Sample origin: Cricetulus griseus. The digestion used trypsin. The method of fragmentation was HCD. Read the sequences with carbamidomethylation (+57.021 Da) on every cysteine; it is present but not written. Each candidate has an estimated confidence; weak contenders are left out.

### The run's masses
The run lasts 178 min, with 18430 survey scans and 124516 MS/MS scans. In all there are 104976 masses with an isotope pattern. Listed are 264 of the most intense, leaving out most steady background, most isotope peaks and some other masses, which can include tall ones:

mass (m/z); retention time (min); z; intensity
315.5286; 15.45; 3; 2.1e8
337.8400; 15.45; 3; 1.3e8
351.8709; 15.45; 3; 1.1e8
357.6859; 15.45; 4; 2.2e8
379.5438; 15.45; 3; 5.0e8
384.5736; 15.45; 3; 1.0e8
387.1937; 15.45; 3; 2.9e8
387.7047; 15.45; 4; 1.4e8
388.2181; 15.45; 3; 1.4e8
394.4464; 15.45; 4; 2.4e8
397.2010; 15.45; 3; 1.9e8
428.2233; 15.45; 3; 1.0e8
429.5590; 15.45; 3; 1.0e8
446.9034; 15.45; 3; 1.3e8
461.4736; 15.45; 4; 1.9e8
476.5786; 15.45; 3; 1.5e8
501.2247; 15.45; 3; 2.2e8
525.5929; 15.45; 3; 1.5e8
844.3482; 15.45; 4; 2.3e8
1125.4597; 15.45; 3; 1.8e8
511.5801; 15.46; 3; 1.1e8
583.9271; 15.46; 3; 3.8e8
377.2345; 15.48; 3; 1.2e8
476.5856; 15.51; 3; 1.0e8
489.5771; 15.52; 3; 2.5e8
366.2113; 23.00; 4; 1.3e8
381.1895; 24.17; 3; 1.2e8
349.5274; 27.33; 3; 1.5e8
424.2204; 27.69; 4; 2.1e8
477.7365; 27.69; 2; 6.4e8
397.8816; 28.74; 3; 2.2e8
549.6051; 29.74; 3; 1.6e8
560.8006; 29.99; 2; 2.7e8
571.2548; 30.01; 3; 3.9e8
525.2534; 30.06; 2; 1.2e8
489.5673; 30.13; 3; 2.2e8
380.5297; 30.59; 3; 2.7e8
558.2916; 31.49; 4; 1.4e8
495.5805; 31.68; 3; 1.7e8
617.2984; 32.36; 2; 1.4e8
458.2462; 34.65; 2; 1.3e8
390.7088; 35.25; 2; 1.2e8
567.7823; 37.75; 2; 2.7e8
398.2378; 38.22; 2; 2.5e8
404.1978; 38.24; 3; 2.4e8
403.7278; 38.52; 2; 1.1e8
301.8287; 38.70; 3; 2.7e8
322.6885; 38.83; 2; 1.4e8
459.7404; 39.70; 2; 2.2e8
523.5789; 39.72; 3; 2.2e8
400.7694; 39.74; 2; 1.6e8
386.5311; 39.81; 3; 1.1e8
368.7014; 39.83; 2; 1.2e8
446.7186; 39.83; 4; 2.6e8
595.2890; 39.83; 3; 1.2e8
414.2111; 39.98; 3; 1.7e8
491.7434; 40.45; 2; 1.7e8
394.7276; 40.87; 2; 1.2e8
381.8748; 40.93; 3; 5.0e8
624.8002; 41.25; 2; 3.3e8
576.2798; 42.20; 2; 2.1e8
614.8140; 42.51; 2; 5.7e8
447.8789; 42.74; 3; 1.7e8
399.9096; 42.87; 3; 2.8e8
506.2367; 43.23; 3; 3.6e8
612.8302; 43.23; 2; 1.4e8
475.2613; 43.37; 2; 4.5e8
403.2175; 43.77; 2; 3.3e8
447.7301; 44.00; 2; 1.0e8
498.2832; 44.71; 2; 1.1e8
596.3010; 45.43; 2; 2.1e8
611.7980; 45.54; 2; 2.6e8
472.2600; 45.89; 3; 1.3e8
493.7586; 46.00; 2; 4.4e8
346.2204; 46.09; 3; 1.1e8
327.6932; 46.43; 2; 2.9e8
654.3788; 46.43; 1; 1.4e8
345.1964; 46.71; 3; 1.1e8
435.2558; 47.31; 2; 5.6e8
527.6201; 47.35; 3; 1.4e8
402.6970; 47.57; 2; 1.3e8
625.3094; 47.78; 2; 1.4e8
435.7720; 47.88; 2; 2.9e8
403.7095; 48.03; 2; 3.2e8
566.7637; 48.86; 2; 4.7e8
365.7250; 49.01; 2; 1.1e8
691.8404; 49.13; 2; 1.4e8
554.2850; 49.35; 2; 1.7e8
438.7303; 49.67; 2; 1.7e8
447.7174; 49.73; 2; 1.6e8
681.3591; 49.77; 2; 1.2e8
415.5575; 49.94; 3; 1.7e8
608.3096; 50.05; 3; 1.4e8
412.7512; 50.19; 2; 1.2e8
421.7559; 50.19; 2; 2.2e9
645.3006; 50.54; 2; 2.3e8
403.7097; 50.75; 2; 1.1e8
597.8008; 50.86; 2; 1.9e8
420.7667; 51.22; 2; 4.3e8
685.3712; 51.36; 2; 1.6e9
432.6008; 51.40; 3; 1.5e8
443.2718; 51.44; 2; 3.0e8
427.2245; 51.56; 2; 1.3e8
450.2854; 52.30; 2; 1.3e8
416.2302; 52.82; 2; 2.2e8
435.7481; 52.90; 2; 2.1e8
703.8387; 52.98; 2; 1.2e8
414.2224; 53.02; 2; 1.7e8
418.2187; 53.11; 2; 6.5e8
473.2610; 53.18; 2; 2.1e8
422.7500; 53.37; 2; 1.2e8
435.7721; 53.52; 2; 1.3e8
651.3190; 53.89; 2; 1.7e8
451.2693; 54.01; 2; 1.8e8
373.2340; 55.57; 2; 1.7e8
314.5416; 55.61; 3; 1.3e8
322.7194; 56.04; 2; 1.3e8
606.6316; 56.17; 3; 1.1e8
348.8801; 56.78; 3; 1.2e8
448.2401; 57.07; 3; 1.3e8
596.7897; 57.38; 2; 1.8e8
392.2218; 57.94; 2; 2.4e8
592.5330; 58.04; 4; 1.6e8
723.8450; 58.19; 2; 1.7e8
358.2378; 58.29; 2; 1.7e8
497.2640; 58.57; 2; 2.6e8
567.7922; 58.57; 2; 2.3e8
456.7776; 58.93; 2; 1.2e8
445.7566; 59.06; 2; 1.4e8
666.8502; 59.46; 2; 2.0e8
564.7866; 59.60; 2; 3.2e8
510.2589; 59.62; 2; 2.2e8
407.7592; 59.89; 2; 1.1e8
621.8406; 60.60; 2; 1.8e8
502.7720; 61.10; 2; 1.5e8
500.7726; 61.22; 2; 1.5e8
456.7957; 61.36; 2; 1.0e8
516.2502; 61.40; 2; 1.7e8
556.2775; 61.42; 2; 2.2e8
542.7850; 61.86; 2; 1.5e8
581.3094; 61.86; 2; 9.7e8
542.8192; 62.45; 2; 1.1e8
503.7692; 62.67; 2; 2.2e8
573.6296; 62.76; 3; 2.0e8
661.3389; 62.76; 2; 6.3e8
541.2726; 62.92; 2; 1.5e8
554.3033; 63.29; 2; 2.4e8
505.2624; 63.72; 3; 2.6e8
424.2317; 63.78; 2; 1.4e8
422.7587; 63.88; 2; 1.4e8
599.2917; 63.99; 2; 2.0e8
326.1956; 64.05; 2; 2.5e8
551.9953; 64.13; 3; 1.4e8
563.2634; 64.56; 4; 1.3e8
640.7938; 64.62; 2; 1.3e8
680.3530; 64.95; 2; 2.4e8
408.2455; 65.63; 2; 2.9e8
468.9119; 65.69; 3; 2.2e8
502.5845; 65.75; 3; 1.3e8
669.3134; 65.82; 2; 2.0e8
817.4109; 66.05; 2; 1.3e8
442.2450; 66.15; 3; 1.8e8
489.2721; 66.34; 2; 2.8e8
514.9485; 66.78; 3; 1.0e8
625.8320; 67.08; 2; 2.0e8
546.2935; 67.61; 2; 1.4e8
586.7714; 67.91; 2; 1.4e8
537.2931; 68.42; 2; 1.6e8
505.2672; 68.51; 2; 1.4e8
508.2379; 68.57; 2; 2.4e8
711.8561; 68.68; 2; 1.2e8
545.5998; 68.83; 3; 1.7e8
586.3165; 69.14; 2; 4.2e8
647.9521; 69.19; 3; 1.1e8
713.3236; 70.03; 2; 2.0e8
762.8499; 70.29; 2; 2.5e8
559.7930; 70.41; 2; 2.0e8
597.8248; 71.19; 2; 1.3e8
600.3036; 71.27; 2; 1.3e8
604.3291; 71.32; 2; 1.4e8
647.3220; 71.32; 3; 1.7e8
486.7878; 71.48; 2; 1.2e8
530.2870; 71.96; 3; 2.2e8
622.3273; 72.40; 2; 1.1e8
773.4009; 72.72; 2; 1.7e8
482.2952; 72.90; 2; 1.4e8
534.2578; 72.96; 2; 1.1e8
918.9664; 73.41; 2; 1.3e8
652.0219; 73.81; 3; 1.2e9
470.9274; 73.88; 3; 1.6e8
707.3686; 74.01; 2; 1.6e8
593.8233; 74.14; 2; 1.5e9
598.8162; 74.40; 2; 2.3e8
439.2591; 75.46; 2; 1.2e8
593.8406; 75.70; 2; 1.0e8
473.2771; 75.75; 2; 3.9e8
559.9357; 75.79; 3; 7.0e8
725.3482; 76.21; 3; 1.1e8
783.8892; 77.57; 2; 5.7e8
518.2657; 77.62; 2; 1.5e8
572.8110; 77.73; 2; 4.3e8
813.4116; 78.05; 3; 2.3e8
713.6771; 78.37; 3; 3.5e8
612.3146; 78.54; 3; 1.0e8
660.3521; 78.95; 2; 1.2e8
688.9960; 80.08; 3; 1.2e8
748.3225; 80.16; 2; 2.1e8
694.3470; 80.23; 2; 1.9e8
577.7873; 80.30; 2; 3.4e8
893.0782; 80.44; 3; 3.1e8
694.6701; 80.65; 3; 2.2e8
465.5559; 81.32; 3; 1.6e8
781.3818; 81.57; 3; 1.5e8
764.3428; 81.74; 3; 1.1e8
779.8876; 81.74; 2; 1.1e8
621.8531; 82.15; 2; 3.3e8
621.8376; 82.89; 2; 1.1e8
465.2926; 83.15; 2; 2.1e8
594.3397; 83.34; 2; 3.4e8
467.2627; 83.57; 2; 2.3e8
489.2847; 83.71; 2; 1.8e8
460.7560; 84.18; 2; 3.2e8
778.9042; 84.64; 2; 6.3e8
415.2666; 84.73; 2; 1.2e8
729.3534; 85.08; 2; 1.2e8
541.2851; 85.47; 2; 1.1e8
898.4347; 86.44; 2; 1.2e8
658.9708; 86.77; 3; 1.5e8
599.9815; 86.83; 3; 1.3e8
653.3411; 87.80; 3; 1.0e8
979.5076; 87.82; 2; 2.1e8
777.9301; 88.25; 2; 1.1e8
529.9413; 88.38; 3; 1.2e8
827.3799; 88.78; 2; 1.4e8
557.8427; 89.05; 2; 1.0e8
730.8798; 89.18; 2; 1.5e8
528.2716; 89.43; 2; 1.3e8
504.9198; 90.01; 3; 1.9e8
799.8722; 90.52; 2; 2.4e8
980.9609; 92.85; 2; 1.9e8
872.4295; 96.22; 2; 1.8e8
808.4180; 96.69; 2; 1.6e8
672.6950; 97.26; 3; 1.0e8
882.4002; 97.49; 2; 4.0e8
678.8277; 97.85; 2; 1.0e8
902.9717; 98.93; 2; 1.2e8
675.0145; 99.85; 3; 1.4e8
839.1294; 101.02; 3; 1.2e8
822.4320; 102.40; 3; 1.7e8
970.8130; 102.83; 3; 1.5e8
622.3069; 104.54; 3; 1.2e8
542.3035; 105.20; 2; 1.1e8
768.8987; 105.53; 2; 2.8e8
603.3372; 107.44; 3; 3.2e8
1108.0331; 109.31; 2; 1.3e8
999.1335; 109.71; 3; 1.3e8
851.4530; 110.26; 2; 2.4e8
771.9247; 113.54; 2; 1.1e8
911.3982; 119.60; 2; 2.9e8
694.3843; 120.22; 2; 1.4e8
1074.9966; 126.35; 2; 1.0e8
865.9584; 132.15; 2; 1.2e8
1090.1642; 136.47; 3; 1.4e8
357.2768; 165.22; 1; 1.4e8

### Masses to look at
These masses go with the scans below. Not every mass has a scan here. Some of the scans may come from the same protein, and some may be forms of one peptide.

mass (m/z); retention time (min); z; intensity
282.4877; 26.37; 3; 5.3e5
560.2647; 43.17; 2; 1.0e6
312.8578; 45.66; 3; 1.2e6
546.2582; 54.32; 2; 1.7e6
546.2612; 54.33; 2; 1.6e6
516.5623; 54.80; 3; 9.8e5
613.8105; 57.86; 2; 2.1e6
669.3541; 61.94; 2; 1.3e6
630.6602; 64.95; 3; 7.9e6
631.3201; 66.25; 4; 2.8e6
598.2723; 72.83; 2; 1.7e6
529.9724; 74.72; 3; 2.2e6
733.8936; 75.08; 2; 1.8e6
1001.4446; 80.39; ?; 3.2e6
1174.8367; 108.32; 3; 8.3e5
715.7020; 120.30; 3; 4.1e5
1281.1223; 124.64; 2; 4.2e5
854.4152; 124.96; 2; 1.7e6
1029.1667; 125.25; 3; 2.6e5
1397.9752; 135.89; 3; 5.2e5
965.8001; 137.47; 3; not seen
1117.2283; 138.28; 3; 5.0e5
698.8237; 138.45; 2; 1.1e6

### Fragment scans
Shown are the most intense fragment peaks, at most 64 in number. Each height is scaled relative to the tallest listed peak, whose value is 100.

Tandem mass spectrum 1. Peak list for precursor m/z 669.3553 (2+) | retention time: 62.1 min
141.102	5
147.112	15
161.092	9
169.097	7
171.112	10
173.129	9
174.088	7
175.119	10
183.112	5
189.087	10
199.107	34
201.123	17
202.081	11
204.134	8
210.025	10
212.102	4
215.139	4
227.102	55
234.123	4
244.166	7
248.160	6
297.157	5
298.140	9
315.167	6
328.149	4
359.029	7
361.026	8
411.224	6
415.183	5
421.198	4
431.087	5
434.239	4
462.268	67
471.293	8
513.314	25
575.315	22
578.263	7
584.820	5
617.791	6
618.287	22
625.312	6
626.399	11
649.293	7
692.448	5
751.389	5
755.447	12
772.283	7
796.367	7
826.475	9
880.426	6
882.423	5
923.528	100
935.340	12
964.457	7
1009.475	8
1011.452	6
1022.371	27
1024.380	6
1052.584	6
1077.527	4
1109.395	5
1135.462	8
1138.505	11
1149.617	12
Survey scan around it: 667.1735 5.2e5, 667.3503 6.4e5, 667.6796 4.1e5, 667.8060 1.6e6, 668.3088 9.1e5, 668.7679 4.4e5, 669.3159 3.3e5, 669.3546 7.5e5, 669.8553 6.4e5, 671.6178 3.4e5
Annotation:
161.09  a2
175.12  y1
189.09  b2
298.14  internal EPA
411.22  internal PAEL
415.18  b4
462.27  y9(2+)
513.31  y5
575.32  y11(2+)
626.40  y6
755.45  y7
826.48  y8
923.53  y9
1052.58  y10
1149.62  y11
Best candidate: TSPEPAELPAAVR
Confidence in the match: 99%
From: DNA repair protein complementing XP-A cells homolog (Xpa, A0A061IDT3)

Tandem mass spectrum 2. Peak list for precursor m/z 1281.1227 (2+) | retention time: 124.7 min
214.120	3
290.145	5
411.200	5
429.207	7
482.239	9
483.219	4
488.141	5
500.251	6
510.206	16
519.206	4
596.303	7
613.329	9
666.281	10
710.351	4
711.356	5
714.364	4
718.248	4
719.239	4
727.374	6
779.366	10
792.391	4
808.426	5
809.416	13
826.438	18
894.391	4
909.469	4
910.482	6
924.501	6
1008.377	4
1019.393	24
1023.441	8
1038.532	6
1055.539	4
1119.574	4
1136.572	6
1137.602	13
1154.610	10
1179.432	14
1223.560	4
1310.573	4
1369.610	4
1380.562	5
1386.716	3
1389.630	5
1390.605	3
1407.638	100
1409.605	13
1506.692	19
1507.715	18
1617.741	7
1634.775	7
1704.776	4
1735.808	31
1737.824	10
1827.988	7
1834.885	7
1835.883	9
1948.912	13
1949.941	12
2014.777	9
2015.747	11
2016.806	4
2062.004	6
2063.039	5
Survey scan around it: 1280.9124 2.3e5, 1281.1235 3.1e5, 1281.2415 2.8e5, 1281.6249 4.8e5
Annotation:
214.12  b2
290.15  y2
411.20  b4-H2O
429.21  b4
482.24  b5-H2O
483.22  b5-NH3
500.25  b5
519.21  y4
596.30  b6-NH3
613.33  b6
666.28  y5
710.35  b7-NH3
727.37  b7
779.37  y6
808.43  b8-H2O
809.42  b8-NH3
826.44  b8
894.39  y7
909.47  b9-H2O
1023.44  y8
1038.53  b10-NH3
1055.54  b10
1137.60  b11-NH3
1154.61  b11
1223.56  y10
1310.57  y11
1389.63  y12-H2O
1390.61  y12-NH3
1407.64  y12
1506.69  y13
1617.74  y14-NH3
1634.78  y14
1735.81  y15
1834.89  y16
1835.88  y16+i
1948.91  y17
2062.00  y18
Best candidate: NVNTALNVTQVPSSIEDIFNDDR
Confidence in the match: 99%
From: NEDD8-activating enzyme E1 regulatory subunit (Nae1, A0A9J7FJL3)

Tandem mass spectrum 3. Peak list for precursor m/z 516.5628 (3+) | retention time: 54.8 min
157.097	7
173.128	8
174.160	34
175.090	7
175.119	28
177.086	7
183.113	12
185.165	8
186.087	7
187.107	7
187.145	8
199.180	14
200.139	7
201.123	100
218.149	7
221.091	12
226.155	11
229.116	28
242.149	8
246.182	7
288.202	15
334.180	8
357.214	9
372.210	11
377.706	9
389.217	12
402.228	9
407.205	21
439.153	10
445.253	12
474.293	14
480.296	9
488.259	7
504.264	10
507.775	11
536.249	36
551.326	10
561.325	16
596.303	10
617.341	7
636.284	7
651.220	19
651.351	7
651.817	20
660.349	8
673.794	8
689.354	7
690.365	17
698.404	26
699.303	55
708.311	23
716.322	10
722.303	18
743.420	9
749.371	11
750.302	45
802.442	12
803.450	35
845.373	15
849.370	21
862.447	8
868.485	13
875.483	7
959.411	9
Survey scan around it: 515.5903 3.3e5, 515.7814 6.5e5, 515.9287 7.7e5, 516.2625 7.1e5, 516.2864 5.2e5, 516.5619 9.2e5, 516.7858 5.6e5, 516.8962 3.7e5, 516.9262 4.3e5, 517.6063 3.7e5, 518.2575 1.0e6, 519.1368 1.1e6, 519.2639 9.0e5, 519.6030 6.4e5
Annotation:
175.12  y1
407.21  y3
439.15  b4
536.25  y4
699.30  y5
722.30  a7
750.30  b7
849.37  b8
Best candidate: ADDHPDVVYETMR
Confidence in the match: 99%
From: DCC-interacting protein 13-alpha (Appl1, A0A8C2QIU3)
Probable co-eluting peptide: KPYPDDENLVEVK [z=3] - b2 226.16, y2 246.18, b3 389.22, y4 474.29, b6 716.32, b8 959.41

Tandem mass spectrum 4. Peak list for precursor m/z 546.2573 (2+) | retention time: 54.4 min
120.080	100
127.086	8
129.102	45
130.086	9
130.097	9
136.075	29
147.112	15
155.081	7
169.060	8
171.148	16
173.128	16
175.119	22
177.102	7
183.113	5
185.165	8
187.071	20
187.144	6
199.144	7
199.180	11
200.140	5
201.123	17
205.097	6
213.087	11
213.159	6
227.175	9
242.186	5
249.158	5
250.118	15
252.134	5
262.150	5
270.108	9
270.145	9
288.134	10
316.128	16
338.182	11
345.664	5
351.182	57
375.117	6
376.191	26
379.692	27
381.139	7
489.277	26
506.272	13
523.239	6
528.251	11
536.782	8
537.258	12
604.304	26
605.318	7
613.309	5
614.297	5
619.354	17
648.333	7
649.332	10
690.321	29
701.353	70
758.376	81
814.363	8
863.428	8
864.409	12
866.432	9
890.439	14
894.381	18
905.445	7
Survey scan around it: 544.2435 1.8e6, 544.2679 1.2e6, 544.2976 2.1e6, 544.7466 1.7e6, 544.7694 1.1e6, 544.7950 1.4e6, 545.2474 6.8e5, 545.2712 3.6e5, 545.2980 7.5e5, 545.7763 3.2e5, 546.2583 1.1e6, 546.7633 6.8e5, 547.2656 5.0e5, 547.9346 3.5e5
Annotation:
120.08  imm F
127.09  internal GP-CO
155.08  internal GP
169.06  b2-H2O
175.12  y1
177.10  internal GF-CO
187.07  b2
205.10  internal GF
213.09  internal PD
262.15  y2
270.11  internal GPD
316.13  b3-H2O
351.18  y6(2+)
376.19  y3
379.69  y7(2+)
489.28  y4
537.26  p-H2O(2+)
604.30  y5
701.35  y6
758.38  y7
905.45  y8
Best candidate: EGFGPDINSR
Confidence in the match: 99%
From: Elongator complex protein 5 (Elp5, G3GY98)

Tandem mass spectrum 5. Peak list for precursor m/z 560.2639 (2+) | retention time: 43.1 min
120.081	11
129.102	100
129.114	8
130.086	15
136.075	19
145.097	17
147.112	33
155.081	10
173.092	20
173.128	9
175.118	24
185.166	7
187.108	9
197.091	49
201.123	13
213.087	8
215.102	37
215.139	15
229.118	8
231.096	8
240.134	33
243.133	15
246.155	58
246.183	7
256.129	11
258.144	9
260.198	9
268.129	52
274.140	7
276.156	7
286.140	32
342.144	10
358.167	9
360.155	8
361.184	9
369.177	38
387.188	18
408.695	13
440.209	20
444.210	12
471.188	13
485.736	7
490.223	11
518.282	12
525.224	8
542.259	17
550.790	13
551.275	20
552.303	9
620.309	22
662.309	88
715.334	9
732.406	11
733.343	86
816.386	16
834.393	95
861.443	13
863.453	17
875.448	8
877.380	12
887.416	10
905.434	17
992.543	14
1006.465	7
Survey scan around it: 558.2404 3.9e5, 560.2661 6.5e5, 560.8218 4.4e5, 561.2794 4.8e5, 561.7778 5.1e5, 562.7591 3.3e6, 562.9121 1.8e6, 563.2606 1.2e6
Annotation:
129.11  imm R
145.10  internal TA-CO
155.08  internal TA-H2O
173.09  internal TA
175.12  y1
187.11  a2
197.09  b2-H2O
215.10  b2
246.16  y2
256.13  internal TAT-H2O
258.14  a3
268.13  b3-H2O
274.14  internal TAT
286.14  b3
358.17  y7-H2O(2+)
361.18  y3
369.18  b4-H2O
387.19  b4
408.70  y8-H2O(2+)
440.21  b5-H2O
444.21  y9-H2O(2+)
490.22  y4
662.31  y6
715.33  y7-H2O
733.34  y7
816.39  y8-H2O
834.39  y8
887.42  y9-H2O
905.43  y9
1006.47  y10
Best candidate: (+42.01)-ATATATAEDAR
Confidence in the match: 99%
From: DNA repair protein complementing XP-A cells homolog (Xpa, A0A061IDT3)

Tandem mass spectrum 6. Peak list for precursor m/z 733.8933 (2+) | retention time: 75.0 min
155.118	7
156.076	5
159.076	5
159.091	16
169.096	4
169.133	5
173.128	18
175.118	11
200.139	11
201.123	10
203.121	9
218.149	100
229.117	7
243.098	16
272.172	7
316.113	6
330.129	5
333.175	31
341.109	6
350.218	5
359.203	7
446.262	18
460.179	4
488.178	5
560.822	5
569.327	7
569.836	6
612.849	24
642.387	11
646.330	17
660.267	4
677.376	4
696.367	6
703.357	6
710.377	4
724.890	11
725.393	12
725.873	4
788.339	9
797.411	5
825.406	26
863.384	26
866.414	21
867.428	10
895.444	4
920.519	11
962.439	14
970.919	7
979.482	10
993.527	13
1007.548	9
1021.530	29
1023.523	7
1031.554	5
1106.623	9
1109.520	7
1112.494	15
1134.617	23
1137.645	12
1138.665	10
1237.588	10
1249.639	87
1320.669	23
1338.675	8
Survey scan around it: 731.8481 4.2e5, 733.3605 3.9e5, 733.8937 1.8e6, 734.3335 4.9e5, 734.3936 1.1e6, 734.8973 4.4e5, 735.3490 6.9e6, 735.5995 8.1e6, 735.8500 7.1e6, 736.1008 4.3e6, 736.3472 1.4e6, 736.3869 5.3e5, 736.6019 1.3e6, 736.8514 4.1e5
Annotation:
200.14  y2-H2O
201.12  y2-NH3
218.15  y2
229.12  internal LD
243.10  b2
330.13  b3
333.18  y3
446.26  y4
560.82  y10-NH3(2+)
569.33  y10(2+)
612.85  y11(2+)
642.39  y6
677.38  y12(2+)
696.37  b6
724.89  p-H2O(2+)
725.39  p-NH3(2+)
797.41  a7
825.41  b7
1021.53  b9
1106.62  a10
1134.62  b10
1137.65  y10
1249.64  b11
1320.67  b12
Best candidate: (+42.01)-AESPLREPVLDAK
Confidence in the match: 99%
From: COMM domain-containing protein 6 (H671_1g3084, A0A061IHK2)

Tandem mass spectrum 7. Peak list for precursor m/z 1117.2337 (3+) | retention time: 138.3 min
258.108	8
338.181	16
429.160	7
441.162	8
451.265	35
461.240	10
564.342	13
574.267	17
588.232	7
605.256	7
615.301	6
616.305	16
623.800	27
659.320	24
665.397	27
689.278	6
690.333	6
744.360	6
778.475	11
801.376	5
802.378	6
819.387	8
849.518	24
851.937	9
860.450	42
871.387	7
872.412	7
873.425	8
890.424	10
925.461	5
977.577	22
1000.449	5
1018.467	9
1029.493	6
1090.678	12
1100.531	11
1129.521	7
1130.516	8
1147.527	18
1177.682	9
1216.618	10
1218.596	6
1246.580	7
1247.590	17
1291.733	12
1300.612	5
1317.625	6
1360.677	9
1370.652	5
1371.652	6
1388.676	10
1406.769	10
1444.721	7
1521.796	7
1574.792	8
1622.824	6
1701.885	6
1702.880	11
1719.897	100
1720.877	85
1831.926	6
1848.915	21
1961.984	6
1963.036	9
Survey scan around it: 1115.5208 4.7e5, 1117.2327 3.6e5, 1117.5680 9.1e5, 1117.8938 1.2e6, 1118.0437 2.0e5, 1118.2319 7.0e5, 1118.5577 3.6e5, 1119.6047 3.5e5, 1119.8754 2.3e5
Annotation:
258.11  b2
338.18  y2
429.16  internal PTDD
441.16  b4-NH3
451.27  y3
564.34  y4
588.23  b5-NH3
605.26  b5
665.40  y5
689.28  b6-NH3
778.48  y6
801.38  b7-H2O
802.38  b7-NH3
819.39  b7
849.52  y7
851.94  y15-NH3(2+)
860.45  y15(2+)
872.41  b8-H2O
890.42  b8
977.58  y8
1018.47  b9
1090.68  y9
1129.52  b10-H2O
1130.52  b10-NH3
1147.53  b10
1177.68  y10
1218.60  a11
1246.58  b11
1291.73  y11
1300.61  b12-NH3
1317.63  b12
1370.65  b13-H2O
1371.65  b13-NH3
1388.68  b13
1406.77  y12
1521.80  y13
1622.82  y14
1701.89  y15-H2O
1702.88  y15-NH3
1719.90  y15
1831.93  y16-NH3
1848.92  y16
1961.98  y17
Best candidate: QEEAFTLAQEVAALEPTDDNSLQALTILYR
Confidence in the match: 90%
From: N-alpha-acetyltransferase 25, NatB auxiliary subunit (Naa25, G3H283)
Probable co-eluting peptide: MLIAMVDVIFADVAQPDQTR [z=2] - y5 616.31, y6 744.36, y9 1029.49, y10 1100.53, y12 1360.68

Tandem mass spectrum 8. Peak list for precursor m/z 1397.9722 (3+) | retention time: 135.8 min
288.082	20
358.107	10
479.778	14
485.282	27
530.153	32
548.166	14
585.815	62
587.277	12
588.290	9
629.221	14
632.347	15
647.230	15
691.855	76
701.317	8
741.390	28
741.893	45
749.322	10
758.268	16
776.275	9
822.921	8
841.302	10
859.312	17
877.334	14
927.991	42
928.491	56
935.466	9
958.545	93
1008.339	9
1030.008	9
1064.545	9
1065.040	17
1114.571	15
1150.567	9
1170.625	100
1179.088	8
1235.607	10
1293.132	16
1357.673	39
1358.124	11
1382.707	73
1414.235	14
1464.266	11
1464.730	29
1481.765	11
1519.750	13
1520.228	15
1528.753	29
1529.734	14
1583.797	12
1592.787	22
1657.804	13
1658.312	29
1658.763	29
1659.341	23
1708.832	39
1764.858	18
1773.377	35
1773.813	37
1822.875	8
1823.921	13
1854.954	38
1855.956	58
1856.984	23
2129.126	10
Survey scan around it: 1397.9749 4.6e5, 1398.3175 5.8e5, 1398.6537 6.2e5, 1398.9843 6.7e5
Annotation: -
Best candidate: no confident match

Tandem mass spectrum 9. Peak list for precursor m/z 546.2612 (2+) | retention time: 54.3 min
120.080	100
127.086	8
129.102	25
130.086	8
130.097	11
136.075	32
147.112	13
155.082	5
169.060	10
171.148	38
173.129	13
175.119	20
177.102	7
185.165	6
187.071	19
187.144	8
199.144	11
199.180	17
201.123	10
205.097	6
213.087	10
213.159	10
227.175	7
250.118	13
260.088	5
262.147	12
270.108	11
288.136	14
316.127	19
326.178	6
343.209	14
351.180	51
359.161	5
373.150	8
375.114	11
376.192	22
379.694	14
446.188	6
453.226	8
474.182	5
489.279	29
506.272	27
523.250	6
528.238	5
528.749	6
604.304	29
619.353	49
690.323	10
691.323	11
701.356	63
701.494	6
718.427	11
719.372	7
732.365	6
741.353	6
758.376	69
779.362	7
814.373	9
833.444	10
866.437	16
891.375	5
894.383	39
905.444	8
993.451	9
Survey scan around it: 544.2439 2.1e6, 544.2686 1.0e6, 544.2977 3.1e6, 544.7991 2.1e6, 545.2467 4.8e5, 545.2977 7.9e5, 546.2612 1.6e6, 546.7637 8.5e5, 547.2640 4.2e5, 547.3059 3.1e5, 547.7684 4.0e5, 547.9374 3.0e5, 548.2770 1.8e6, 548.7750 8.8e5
Same precursor as scan 4 and at about the same time. Shared peaks include scan 4's y3, y4, y5, y6, y6(2+), y7, y7(2+) and y8.
Annotation:
120.08  imm F
127.09  internal GP-CO
155.08  internal GP
169.06  b2-H2O
175.12  y1
177.10  internal GF-CO
187.07  b2
205.10  internal GF
213.09  internal PD
262.15  y2
270.11  internal GPD
316.13  b3-H2O
351.18  y6(2+)
373.15  b4-H2O
376.19  y3
379.69  y7(2+)
453.23  y8(2+)
489.28  y4
604.30  y5
701.36  y6
741.35  y7-NH3
758.38  y7
905.44  y8
Best candidate: EGFGPDINSR
Confidence in the match: 90%
From: Elongator complex protein 5 (Elp5, G3GY98)
Probable co-eluting peptide: DGSDVIYPAR [z=2] - b3 260.09, y3 343.21, b4 375.11, b5 474.18, y4 506.27, y5 619.35, y6 718.43, y7 833.44

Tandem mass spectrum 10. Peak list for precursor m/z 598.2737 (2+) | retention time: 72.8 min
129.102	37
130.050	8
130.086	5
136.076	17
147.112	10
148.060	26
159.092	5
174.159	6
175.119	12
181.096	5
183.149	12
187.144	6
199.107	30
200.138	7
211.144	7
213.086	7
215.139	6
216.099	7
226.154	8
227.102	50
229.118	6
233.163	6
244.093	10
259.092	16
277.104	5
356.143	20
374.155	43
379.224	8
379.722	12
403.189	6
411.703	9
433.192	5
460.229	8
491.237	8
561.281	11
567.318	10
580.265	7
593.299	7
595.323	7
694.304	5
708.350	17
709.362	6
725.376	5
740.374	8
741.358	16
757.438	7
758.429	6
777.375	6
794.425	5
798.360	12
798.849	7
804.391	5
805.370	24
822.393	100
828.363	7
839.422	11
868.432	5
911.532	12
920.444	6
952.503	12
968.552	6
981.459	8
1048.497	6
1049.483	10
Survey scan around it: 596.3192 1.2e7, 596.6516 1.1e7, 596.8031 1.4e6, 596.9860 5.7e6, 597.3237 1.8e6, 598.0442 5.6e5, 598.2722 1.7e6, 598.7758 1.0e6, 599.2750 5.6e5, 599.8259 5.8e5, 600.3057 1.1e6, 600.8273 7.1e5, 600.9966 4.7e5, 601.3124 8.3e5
Annotation:
130.05  y1-H2O
148.06  y1
226.15  b2
259.09  y2-H2O
277.10  y2
356.14  y3-H2O
374.16  y3
403.19  b7-NH3(2+)
411.70  b7(2+)
433.19  internal PGMF
460.23  b8(2+)
561.28  b5
694.30  internal PGMFFN
708.35  b6
804.39  b7-H2O
805.37  b7-NH3
822.39  b7
1048.50  b9
Best candidate: KPGMFFNPEE
Confidence in the match: 99%
From: Glucose-6-phosphate 1-dehydrogenase (G6PD, O55044)

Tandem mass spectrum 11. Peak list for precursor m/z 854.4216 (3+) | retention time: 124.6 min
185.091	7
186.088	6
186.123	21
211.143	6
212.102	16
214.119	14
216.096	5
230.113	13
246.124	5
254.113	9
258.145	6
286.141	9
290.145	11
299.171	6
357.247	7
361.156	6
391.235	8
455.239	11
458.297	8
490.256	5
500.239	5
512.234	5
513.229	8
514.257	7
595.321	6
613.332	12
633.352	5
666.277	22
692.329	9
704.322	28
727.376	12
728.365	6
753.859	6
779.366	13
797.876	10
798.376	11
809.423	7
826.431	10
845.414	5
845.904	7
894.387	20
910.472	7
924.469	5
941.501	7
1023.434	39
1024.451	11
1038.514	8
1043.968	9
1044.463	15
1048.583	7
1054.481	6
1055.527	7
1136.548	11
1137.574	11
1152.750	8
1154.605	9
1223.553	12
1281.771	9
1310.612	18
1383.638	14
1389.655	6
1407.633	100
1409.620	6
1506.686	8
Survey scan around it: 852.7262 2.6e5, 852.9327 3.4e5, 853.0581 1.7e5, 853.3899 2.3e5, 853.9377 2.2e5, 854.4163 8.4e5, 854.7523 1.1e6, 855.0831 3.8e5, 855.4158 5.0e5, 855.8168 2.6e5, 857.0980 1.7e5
The same neutral mass as scan 2, at another charge and at about the same time. Recurring here: that scan's y2, y5, y6, y7, y8, y10, y12 and y13.
Annotation:
185.09  internal PS
186.12  a2
212.10  internal TQ-H2O
214.12  b2
216.10  internal NT
230.11  internal TQ
290.15  y2
500.24  b5
595.32  b6-H2O
613.33  b6
666.28  y5
704.32  y12(2+)
727.38  b7
753.86  y13(2+)
779.37  y6
809.42  b8-NH3
826.43  b8
894.39  y7
910.47  b9-NH3
1023.43  y8
1038.51  b10-NH3
1055.53  b10
1137.57  b11-NH3
1154.61  b11
1223.55  y10
1389.66  y12-H2O
1407.63  y12
1506.69  y13
Best candidate: NVNTALNVTQVPSSIEDIFNDDR
Confidence in the match: 99%
From: NEDD8-activating enzyme E1 regulatory subunit (Nae1, A0A9J7FJL3)
Probable co-eluting peptide: NALQELQQIIVTPIK [z=2] - b2 186.09, b3 299.17, y3 357.25, y4 458.30, y11 1281.77

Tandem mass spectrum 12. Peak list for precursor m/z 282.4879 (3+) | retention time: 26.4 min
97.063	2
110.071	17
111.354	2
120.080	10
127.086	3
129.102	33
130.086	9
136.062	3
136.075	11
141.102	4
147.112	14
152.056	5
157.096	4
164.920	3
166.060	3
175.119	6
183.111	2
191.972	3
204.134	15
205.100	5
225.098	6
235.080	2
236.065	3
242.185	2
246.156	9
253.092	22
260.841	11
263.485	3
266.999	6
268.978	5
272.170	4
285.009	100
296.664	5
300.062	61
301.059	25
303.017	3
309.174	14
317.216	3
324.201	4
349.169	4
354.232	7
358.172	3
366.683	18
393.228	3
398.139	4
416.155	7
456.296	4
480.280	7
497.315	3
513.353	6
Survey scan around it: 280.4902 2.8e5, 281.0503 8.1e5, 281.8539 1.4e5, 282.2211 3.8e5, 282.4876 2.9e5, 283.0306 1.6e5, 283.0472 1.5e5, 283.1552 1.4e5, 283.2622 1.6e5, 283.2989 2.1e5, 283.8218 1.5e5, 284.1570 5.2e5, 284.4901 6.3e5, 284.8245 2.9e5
Annotation:
110.07  imm H
129.10  y1-H2O
130.09  y1-NH3
136.08  imm Y
147.11  y1
204.13  y2
309.17  y5(2+)
317.22  y3
358.17  y6-NH3(2+)
366.68  y6(2+)
416.16  internal DHY
480.28  y4
Best candidate: IDHYLGK
Confidence in the match: 99%
From: Glucose-6-phosphate 1-dehydrogenase (G6PD, O55044)

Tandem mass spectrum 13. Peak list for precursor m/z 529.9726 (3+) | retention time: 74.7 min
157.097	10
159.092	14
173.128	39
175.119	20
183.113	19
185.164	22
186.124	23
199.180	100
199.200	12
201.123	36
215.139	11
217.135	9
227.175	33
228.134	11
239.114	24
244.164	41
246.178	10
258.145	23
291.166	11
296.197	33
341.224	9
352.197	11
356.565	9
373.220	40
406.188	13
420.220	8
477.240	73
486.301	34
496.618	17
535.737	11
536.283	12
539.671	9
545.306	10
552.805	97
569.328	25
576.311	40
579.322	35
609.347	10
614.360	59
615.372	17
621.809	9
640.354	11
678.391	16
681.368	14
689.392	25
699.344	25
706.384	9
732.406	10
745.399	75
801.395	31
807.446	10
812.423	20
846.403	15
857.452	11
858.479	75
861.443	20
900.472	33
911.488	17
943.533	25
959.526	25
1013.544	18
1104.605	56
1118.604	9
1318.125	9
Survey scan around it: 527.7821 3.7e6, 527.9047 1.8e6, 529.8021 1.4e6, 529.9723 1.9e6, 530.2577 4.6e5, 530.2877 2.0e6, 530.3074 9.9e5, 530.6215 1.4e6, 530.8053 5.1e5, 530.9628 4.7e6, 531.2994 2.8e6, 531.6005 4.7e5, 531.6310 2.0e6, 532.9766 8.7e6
Annotation:
199.18  a2
227.18  b2
244.16  y2
258.15  internal ISG
296.20  b3-H2O
352.20  internal LTH
536.28  internal PSLTH
552.81  y10(2+)
569.33  y5
609.35  y11(2+)
681.37  y13(2+)
706.38  y6
807.45  y7
1104.61  y10
Best candidate: LISGLPSLTHPVEPK
Confidence in the match: 99%
From: N-alpha-acetyltransferase 25, NatB auxiliary subunit (Naa25, G3H283)

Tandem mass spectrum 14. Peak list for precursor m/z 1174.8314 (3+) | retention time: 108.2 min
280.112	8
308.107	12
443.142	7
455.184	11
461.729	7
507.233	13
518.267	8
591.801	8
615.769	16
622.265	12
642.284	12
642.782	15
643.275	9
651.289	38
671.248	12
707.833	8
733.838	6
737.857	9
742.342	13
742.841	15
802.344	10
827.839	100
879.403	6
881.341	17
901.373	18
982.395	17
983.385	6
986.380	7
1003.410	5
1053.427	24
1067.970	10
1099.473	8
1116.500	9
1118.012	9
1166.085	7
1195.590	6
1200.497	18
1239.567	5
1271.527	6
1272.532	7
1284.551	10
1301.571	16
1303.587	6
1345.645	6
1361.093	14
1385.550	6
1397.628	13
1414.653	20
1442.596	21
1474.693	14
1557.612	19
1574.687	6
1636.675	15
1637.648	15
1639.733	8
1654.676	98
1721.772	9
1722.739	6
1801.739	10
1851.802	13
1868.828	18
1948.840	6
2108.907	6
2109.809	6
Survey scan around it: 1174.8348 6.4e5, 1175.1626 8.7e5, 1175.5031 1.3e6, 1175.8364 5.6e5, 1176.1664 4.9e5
Annotation:
461.73  b9(2+)
518.27  b10(2+)
591.80  b11(2+)
737.86  b13(2+)
802.34  y7
879.40  b16(2+)
1067.97  b19(2+)
1303.59  b23(2+)
1345.65  b12
1361.09  b24(2+)
1474.69  b13
Best candidate: RGPGQTTSHIFYEPDAFDDVDQEDPDDDLDI
Confidence in the match: 90%
From: Elongator complex protein 5 (Elp5, G3GY98)
Probable co-eluting peptide: QTFTGHESDINAICFFPNGNAFATGSDDATCR [z=3] - y4 507.23, y8 881.34, b9 1003.41, y10 1053.43, y12 1271.53, b12 1301.57, b13 1414.65, y14 1442.60, b14 1574.69

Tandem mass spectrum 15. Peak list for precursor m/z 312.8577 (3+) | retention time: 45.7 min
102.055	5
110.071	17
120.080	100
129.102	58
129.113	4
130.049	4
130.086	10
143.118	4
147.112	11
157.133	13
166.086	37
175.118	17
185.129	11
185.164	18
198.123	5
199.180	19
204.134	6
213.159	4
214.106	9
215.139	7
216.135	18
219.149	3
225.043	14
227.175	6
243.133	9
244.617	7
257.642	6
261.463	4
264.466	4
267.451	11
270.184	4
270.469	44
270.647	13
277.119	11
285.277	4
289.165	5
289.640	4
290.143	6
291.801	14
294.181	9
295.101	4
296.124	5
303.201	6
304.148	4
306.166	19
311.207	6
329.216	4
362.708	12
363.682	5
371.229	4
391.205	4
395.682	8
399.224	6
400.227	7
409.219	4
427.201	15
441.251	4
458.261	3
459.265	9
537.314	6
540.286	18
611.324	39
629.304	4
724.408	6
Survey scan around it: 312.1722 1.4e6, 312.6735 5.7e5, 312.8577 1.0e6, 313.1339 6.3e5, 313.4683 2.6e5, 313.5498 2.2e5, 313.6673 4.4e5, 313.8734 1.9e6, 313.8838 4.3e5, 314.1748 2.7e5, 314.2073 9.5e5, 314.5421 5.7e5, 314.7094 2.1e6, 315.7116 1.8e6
Annotation:
110.07  imm H
129.11  imm R
175.12  y1
185.16  a2
213.16  b2
214.11  y3(2+)
270.65  y4(2+)
290.14  y2
306.17  y5(2+)
362.71  y6(2+)
427.20  y3
540.29  y4
611.32  y5
724.41  y6
Best candidate: VLLALHDR
Confidence in the match: 99%
From: Set1/Ash2 histone methyltransferase complex subunit ASH2 (Ash2l, A0A9J7K455)

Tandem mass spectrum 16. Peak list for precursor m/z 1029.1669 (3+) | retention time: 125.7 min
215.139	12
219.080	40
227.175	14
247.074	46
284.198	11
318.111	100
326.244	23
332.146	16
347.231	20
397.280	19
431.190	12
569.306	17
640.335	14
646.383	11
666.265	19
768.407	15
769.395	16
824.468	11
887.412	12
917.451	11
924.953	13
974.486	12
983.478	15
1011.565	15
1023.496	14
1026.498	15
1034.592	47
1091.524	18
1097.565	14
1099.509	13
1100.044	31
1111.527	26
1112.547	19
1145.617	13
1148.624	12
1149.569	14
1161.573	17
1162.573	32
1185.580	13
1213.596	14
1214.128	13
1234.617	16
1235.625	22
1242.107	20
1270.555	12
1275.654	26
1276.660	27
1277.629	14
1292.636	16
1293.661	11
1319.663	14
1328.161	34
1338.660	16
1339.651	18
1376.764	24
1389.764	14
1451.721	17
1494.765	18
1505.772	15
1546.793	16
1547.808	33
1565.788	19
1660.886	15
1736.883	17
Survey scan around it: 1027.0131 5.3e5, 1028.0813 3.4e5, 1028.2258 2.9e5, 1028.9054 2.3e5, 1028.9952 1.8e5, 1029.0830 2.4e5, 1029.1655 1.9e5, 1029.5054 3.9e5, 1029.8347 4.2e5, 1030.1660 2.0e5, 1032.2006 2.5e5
Annotation: -
Best candidate: unknown

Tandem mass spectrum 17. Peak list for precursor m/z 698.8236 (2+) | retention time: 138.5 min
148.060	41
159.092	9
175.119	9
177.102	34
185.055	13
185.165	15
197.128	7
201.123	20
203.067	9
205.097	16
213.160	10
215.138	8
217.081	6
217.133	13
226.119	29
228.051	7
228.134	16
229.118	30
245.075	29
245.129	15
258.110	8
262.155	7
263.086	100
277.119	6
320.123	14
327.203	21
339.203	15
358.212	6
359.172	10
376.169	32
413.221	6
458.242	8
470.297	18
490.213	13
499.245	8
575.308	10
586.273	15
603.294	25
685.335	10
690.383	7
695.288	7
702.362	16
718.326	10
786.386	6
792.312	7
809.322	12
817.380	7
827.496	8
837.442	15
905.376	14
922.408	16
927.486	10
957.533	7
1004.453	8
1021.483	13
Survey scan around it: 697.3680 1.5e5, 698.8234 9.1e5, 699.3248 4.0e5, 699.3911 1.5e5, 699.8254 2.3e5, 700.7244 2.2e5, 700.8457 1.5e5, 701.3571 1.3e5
Annotation:
148.06  y1
177.10  a2
185.17  internal LV-CO
201.12  internal ID-CO
205.10  b2
213.16  internal LV
217.13  internal PF-CO
228.13  internal NL
229.12  internal ID
245.08  y2-H2O
245.13  internal PF
263.09  y2
320.12  b3
327.20  internal NLV
359.17  internal MNL
376.17  y3
458.24  internal MNLV
490.21  internal PFMN
603.29  internal PFMNL
685.34  y6-NH3
695.29  b6
702.36  y6
809.32  b7
905.38  b8-NH3
922.41  b8
1004.45  b9-NH3
1021.48  b9
Best candidate: GFDPFMNLVIDE
Confidence in the match: 99%
From: Small nuclear ribonucleoprotein G (I79_015729, G3HXK5)

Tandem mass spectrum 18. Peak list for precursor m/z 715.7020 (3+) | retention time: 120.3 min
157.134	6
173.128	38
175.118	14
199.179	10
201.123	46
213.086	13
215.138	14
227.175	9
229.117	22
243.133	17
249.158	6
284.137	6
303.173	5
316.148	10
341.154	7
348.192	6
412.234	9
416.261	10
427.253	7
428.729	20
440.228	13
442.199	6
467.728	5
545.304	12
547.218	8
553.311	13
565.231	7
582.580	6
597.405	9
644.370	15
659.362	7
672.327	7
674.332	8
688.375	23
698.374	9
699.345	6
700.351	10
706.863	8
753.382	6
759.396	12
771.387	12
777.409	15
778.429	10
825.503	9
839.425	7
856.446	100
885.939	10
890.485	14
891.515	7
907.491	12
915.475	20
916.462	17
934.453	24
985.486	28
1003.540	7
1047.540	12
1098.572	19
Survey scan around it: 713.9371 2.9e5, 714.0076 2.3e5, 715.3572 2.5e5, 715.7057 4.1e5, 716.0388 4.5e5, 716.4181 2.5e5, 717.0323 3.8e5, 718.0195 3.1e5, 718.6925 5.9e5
Annotation:
175.12  y1
199.18  internal LI-CO
201.12  a2
213.09  internal PD
215.14  internal TL
227.18  internal LI
229.12  b2
243.13  internal IE
303.17  y2
348.19  internal LAY
416.26  y3
428.73  y7(2+)
545.30  y4
644.37  y5
700.35  b7
753.38  b8-H2O
759.40  y6
771.39  b8
839.43  y7-NH3
856.45  y7
934.45  b9
985.49  y8
1047.54  b10
1098.57  y9
Best candidate: VEGAETLAYLIEPDVELQR
Confidence in the match: 99%
From: Armadillo repeat-containing protein 8 (H671_4g11544, A0A061I8R3)

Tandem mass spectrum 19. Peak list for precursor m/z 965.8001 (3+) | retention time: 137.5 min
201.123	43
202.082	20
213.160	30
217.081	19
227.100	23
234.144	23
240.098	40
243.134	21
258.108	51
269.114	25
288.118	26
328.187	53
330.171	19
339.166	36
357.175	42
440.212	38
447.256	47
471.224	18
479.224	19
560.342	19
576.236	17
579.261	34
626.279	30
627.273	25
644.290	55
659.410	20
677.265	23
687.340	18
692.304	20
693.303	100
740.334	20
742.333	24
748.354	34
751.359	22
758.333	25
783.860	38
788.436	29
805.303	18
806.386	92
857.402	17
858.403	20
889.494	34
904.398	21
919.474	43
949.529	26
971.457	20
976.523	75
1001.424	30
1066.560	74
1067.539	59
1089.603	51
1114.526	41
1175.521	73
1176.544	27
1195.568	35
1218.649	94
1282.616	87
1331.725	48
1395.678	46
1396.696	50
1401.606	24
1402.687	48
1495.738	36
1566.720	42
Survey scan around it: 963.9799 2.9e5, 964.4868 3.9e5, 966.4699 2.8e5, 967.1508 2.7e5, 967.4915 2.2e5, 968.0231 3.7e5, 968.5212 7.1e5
Annotation:
234.14  y2
240.10  b2-H2O
258.11  b2
288.12  internal TGE
339.17  b3-H2O
357.18  b3
440.21  b4-H2O
471.22  internal PEMI
579.26  y5
626.28  b6-H2O
627.27  b6-NH3
644.29  b6
693.30  y6
806.39  y7
919.47  y8
1001.42  b9
1066.56  y9
1114.53  b10
1195.57  y10
1282.62  y11
1395.68  y12
1401.61  b13
Best candidate: EQVTGEPEMIGTEVISEFLINSEESK
Confidence in the match: 99%
From: Trafficking protein particle complex subunit 8-like protein (H671_2g6468, A0A061ID40)

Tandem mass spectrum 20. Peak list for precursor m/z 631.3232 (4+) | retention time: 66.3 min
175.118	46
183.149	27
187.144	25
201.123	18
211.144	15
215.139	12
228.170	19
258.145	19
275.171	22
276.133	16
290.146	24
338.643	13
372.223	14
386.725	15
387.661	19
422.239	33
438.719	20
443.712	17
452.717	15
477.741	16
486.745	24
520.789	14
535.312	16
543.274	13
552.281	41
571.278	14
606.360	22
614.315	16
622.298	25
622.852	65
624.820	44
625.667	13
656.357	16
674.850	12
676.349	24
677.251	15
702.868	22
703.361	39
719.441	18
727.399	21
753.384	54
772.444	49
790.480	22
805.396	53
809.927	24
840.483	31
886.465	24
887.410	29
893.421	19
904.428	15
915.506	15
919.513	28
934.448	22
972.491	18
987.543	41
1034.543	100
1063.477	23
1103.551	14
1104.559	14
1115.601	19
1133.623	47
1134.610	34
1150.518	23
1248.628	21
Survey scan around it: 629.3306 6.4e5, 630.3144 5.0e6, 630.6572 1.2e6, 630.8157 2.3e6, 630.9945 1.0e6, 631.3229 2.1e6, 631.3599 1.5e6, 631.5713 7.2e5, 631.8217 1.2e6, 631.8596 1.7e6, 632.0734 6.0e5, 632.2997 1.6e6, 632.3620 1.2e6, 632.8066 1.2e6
Annotation:
258.15  y2-NH3
275.17  y2
338.64  b6-H2O(2+)
372.22  y3
386.73  y6(2+)
387.66  b7-NH3(2+)
443.71  b8-H2O(2+)
452.72  b8(2+)
624.82  y11(2+)
702.87  y13(2+)
753.38  y14(2+)
772.44  y6
809.93  y15(2+)
887.41  b8-NH3
904.43  b8
987.54  y8
1248.63  y11
Best candidate: QNAQHDPLLTGVSSSTNPFRPQK
Confidence in the match: 90%
From: Guanine nucleotide-binding protein subunit gamma (LOC103162614, G3H7D1)

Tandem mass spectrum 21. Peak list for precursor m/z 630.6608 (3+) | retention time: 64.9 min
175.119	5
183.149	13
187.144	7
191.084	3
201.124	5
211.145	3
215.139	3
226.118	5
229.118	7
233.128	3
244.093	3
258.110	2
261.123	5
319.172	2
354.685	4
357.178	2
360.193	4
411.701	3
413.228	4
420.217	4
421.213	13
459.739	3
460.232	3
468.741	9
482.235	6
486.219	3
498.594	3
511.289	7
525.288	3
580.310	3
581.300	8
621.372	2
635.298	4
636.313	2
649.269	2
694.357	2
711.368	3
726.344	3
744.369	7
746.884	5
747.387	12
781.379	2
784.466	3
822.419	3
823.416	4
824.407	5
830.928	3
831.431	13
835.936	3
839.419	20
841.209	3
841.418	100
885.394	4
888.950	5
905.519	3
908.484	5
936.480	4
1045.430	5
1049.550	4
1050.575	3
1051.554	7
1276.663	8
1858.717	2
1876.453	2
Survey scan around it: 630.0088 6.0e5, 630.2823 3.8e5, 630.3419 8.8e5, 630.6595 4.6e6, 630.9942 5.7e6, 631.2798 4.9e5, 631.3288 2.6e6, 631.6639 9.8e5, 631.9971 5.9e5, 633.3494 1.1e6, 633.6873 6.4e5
Annotation:
175.12  y1
183.15  internal PI-CO
201.12  a2
211.15  internal PI
226.12  internal PQ
229.12  b2
233.13  internal PY-CO
244.09  internal DQ
258.11  internal QE
261.12  internal PY
319.17  y3
357.18  b3
360.19  internal PYV
411.70  b7-NH3(2+)
420.22  b7(2+)
421.21  y7(2+)
459.74  b8-H2O(2+)
460.23  b8-NH3(2+)
468.74  b8(2+)
482.24  y4
486.22  b4
525.29  b9(2+)
581.30  y5
711.37  b6
726.34  y6-H2O
744.37  y6
822.42  y14-H2O(2+)
823.42  y7-H2O
831.43  y14(2+)
839.42  b7
841.42  y7
888.95  y15(2+)
908.48  a8
936.48  b8
1049.55  b9
1051.55  y9
1276.66  y11
Best candidate: IDQEKPQPIPYVYGSR
Confidence in the match: 99%
From: Glucose-6-phosphate 1-dehydrogenase (G6PD, O55044)

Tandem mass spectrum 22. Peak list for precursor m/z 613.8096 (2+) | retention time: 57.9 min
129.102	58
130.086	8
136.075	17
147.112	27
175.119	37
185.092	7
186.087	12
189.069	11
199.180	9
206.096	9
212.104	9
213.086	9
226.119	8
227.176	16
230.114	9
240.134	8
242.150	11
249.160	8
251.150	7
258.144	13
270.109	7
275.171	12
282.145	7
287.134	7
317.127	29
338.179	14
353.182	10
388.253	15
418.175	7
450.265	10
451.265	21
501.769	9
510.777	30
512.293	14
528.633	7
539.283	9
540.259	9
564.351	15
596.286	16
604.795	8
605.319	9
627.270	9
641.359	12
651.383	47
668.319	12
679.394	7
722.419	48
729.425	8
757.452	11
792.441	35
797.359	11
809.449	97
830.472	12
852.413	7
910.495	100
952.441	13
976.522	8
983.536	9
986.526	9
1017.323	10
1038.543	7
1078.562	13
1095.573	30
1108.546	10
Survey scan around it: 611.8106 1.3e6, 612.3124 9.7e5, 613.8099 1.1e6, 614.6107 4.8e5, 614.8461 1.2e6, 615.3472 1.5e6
Annotation:
136.08  imm Y
175.12  y1
186.09  internal GQ
189.07  b2
199.18  internal IL-CO
212.10  internal QT-H2O
227.18  internal IL
230.11  internal QT
287.13  internal GQT
317.13  b3
338.18  y2
418.18  b4
451.27  y3
510.78  y9-H2O(2+)
539.28  y10-H2O(2+)
564.35  y4
651.38  y5
722.42  y6
809.45  y7
910.50  y8
1038.54  y9
1078.56  y10-NH3
1095.57  y10
Best candidate: MGQTSASILYR
Confidence in the match: 99%
From: Elongator complex protein 5 (Elp5, G3GY98)

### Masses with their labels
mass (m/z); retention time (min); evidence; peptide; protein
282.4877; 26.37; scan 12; IDHYLGK; G6PD
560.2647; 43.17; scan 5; (+42.01)-ATATATAEDAR; Xpa
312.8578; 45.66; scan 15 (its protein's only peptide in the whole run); VLLALHDR; Ash2l (rests on one peptide)
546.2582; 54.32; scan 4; EGFGPDINSR; Elp5
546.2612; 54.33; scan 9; EGFGPDINSR; Elp5
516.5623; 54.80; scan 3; ADDHPDVVYETMR; Appl1
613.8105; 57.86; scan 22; MGQTSASILYR; Elp5
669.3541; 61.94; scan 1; TSPEPAELPAAVR; Xpa
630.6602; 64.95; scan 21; IDQEKPQPIPYVYGSR; G6PD
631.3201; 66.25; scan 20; QNAQHDPLLTGVSSSTNPFRPQK; Guanine nucleotide-binding protein subunit gamma (G3H7D1)
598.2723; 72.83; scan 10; KPGMFFNPEE; G6PD
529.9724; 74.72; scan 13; LISGLPSLTHPVEPK; Naa25
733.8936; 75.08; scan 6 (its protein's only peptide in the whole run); (+42.01)-AESPLREPVLDAK; COMM domain-containing protein 6 (A0A061IHK2) (rests on one peptide)
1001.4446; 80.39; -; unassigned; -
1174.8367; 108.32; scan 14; RGPGQTTSHIFYEPDAFDDVDQEDPDDDLDI; Elp5
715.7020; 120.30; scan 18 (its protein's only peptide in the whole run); VEGAETLAYLIEPDVELQR; Armadillo repeat-containing protein 8 (A0A061I8R3) (rests on one peptide)
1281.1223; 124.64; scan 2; NVNTALNVTQVPSSIEDIFNDDR; Nae1
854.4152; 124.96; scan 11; NVNTALNVTQVPSSIEDIFNDDR; Nae1
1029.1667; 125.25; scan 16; unassigned; -
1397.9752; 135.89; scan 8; unassigned; -
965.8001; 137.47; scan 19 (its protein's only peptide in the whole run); EQVTGEPEMIGTEVISEFLINSEESK; Trafficking protein particle complex subunit 8-like protein (A0A061ID40) (rests on one peptide)
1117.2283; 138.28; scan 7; QEEAFTLAQEVAALEPTDDNSLQALTILYR; Naa25
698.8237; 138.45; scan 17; GFDPFMNLVIDE; Small nuclear ribonucleoprotein G (G3HXK5)

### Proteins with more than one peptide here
- Scans 1 and 5: 2 peptides of DNA repair protein complementing XP-A cells homolog (Xpa, A0A061IDT3). These scans cover residues 2-25 of its 288 residues.
- Scans 4, 9, 14 and 22: 3 peptides of Elongator complex protein 5 (Elp5, G3GY98). These scans cover residues 54-63, 178-188 and 270-300 of its 300 residues.
- Scans 7 and 13: 2 peptides of N-alpha-acetyltransferase 25, NatB auxiliary subunit (Naa25, G3H283). These scans cover residues 61-90 and 696-710 of its 972 residues.
- Scans 10, 12 and 21: 3 peptides of Glucose-6-phosphate 1-dehydrogenase (G6PD, O55044). These scans cover residues 199-205, 408-417 and 472-487 of its 515 residues.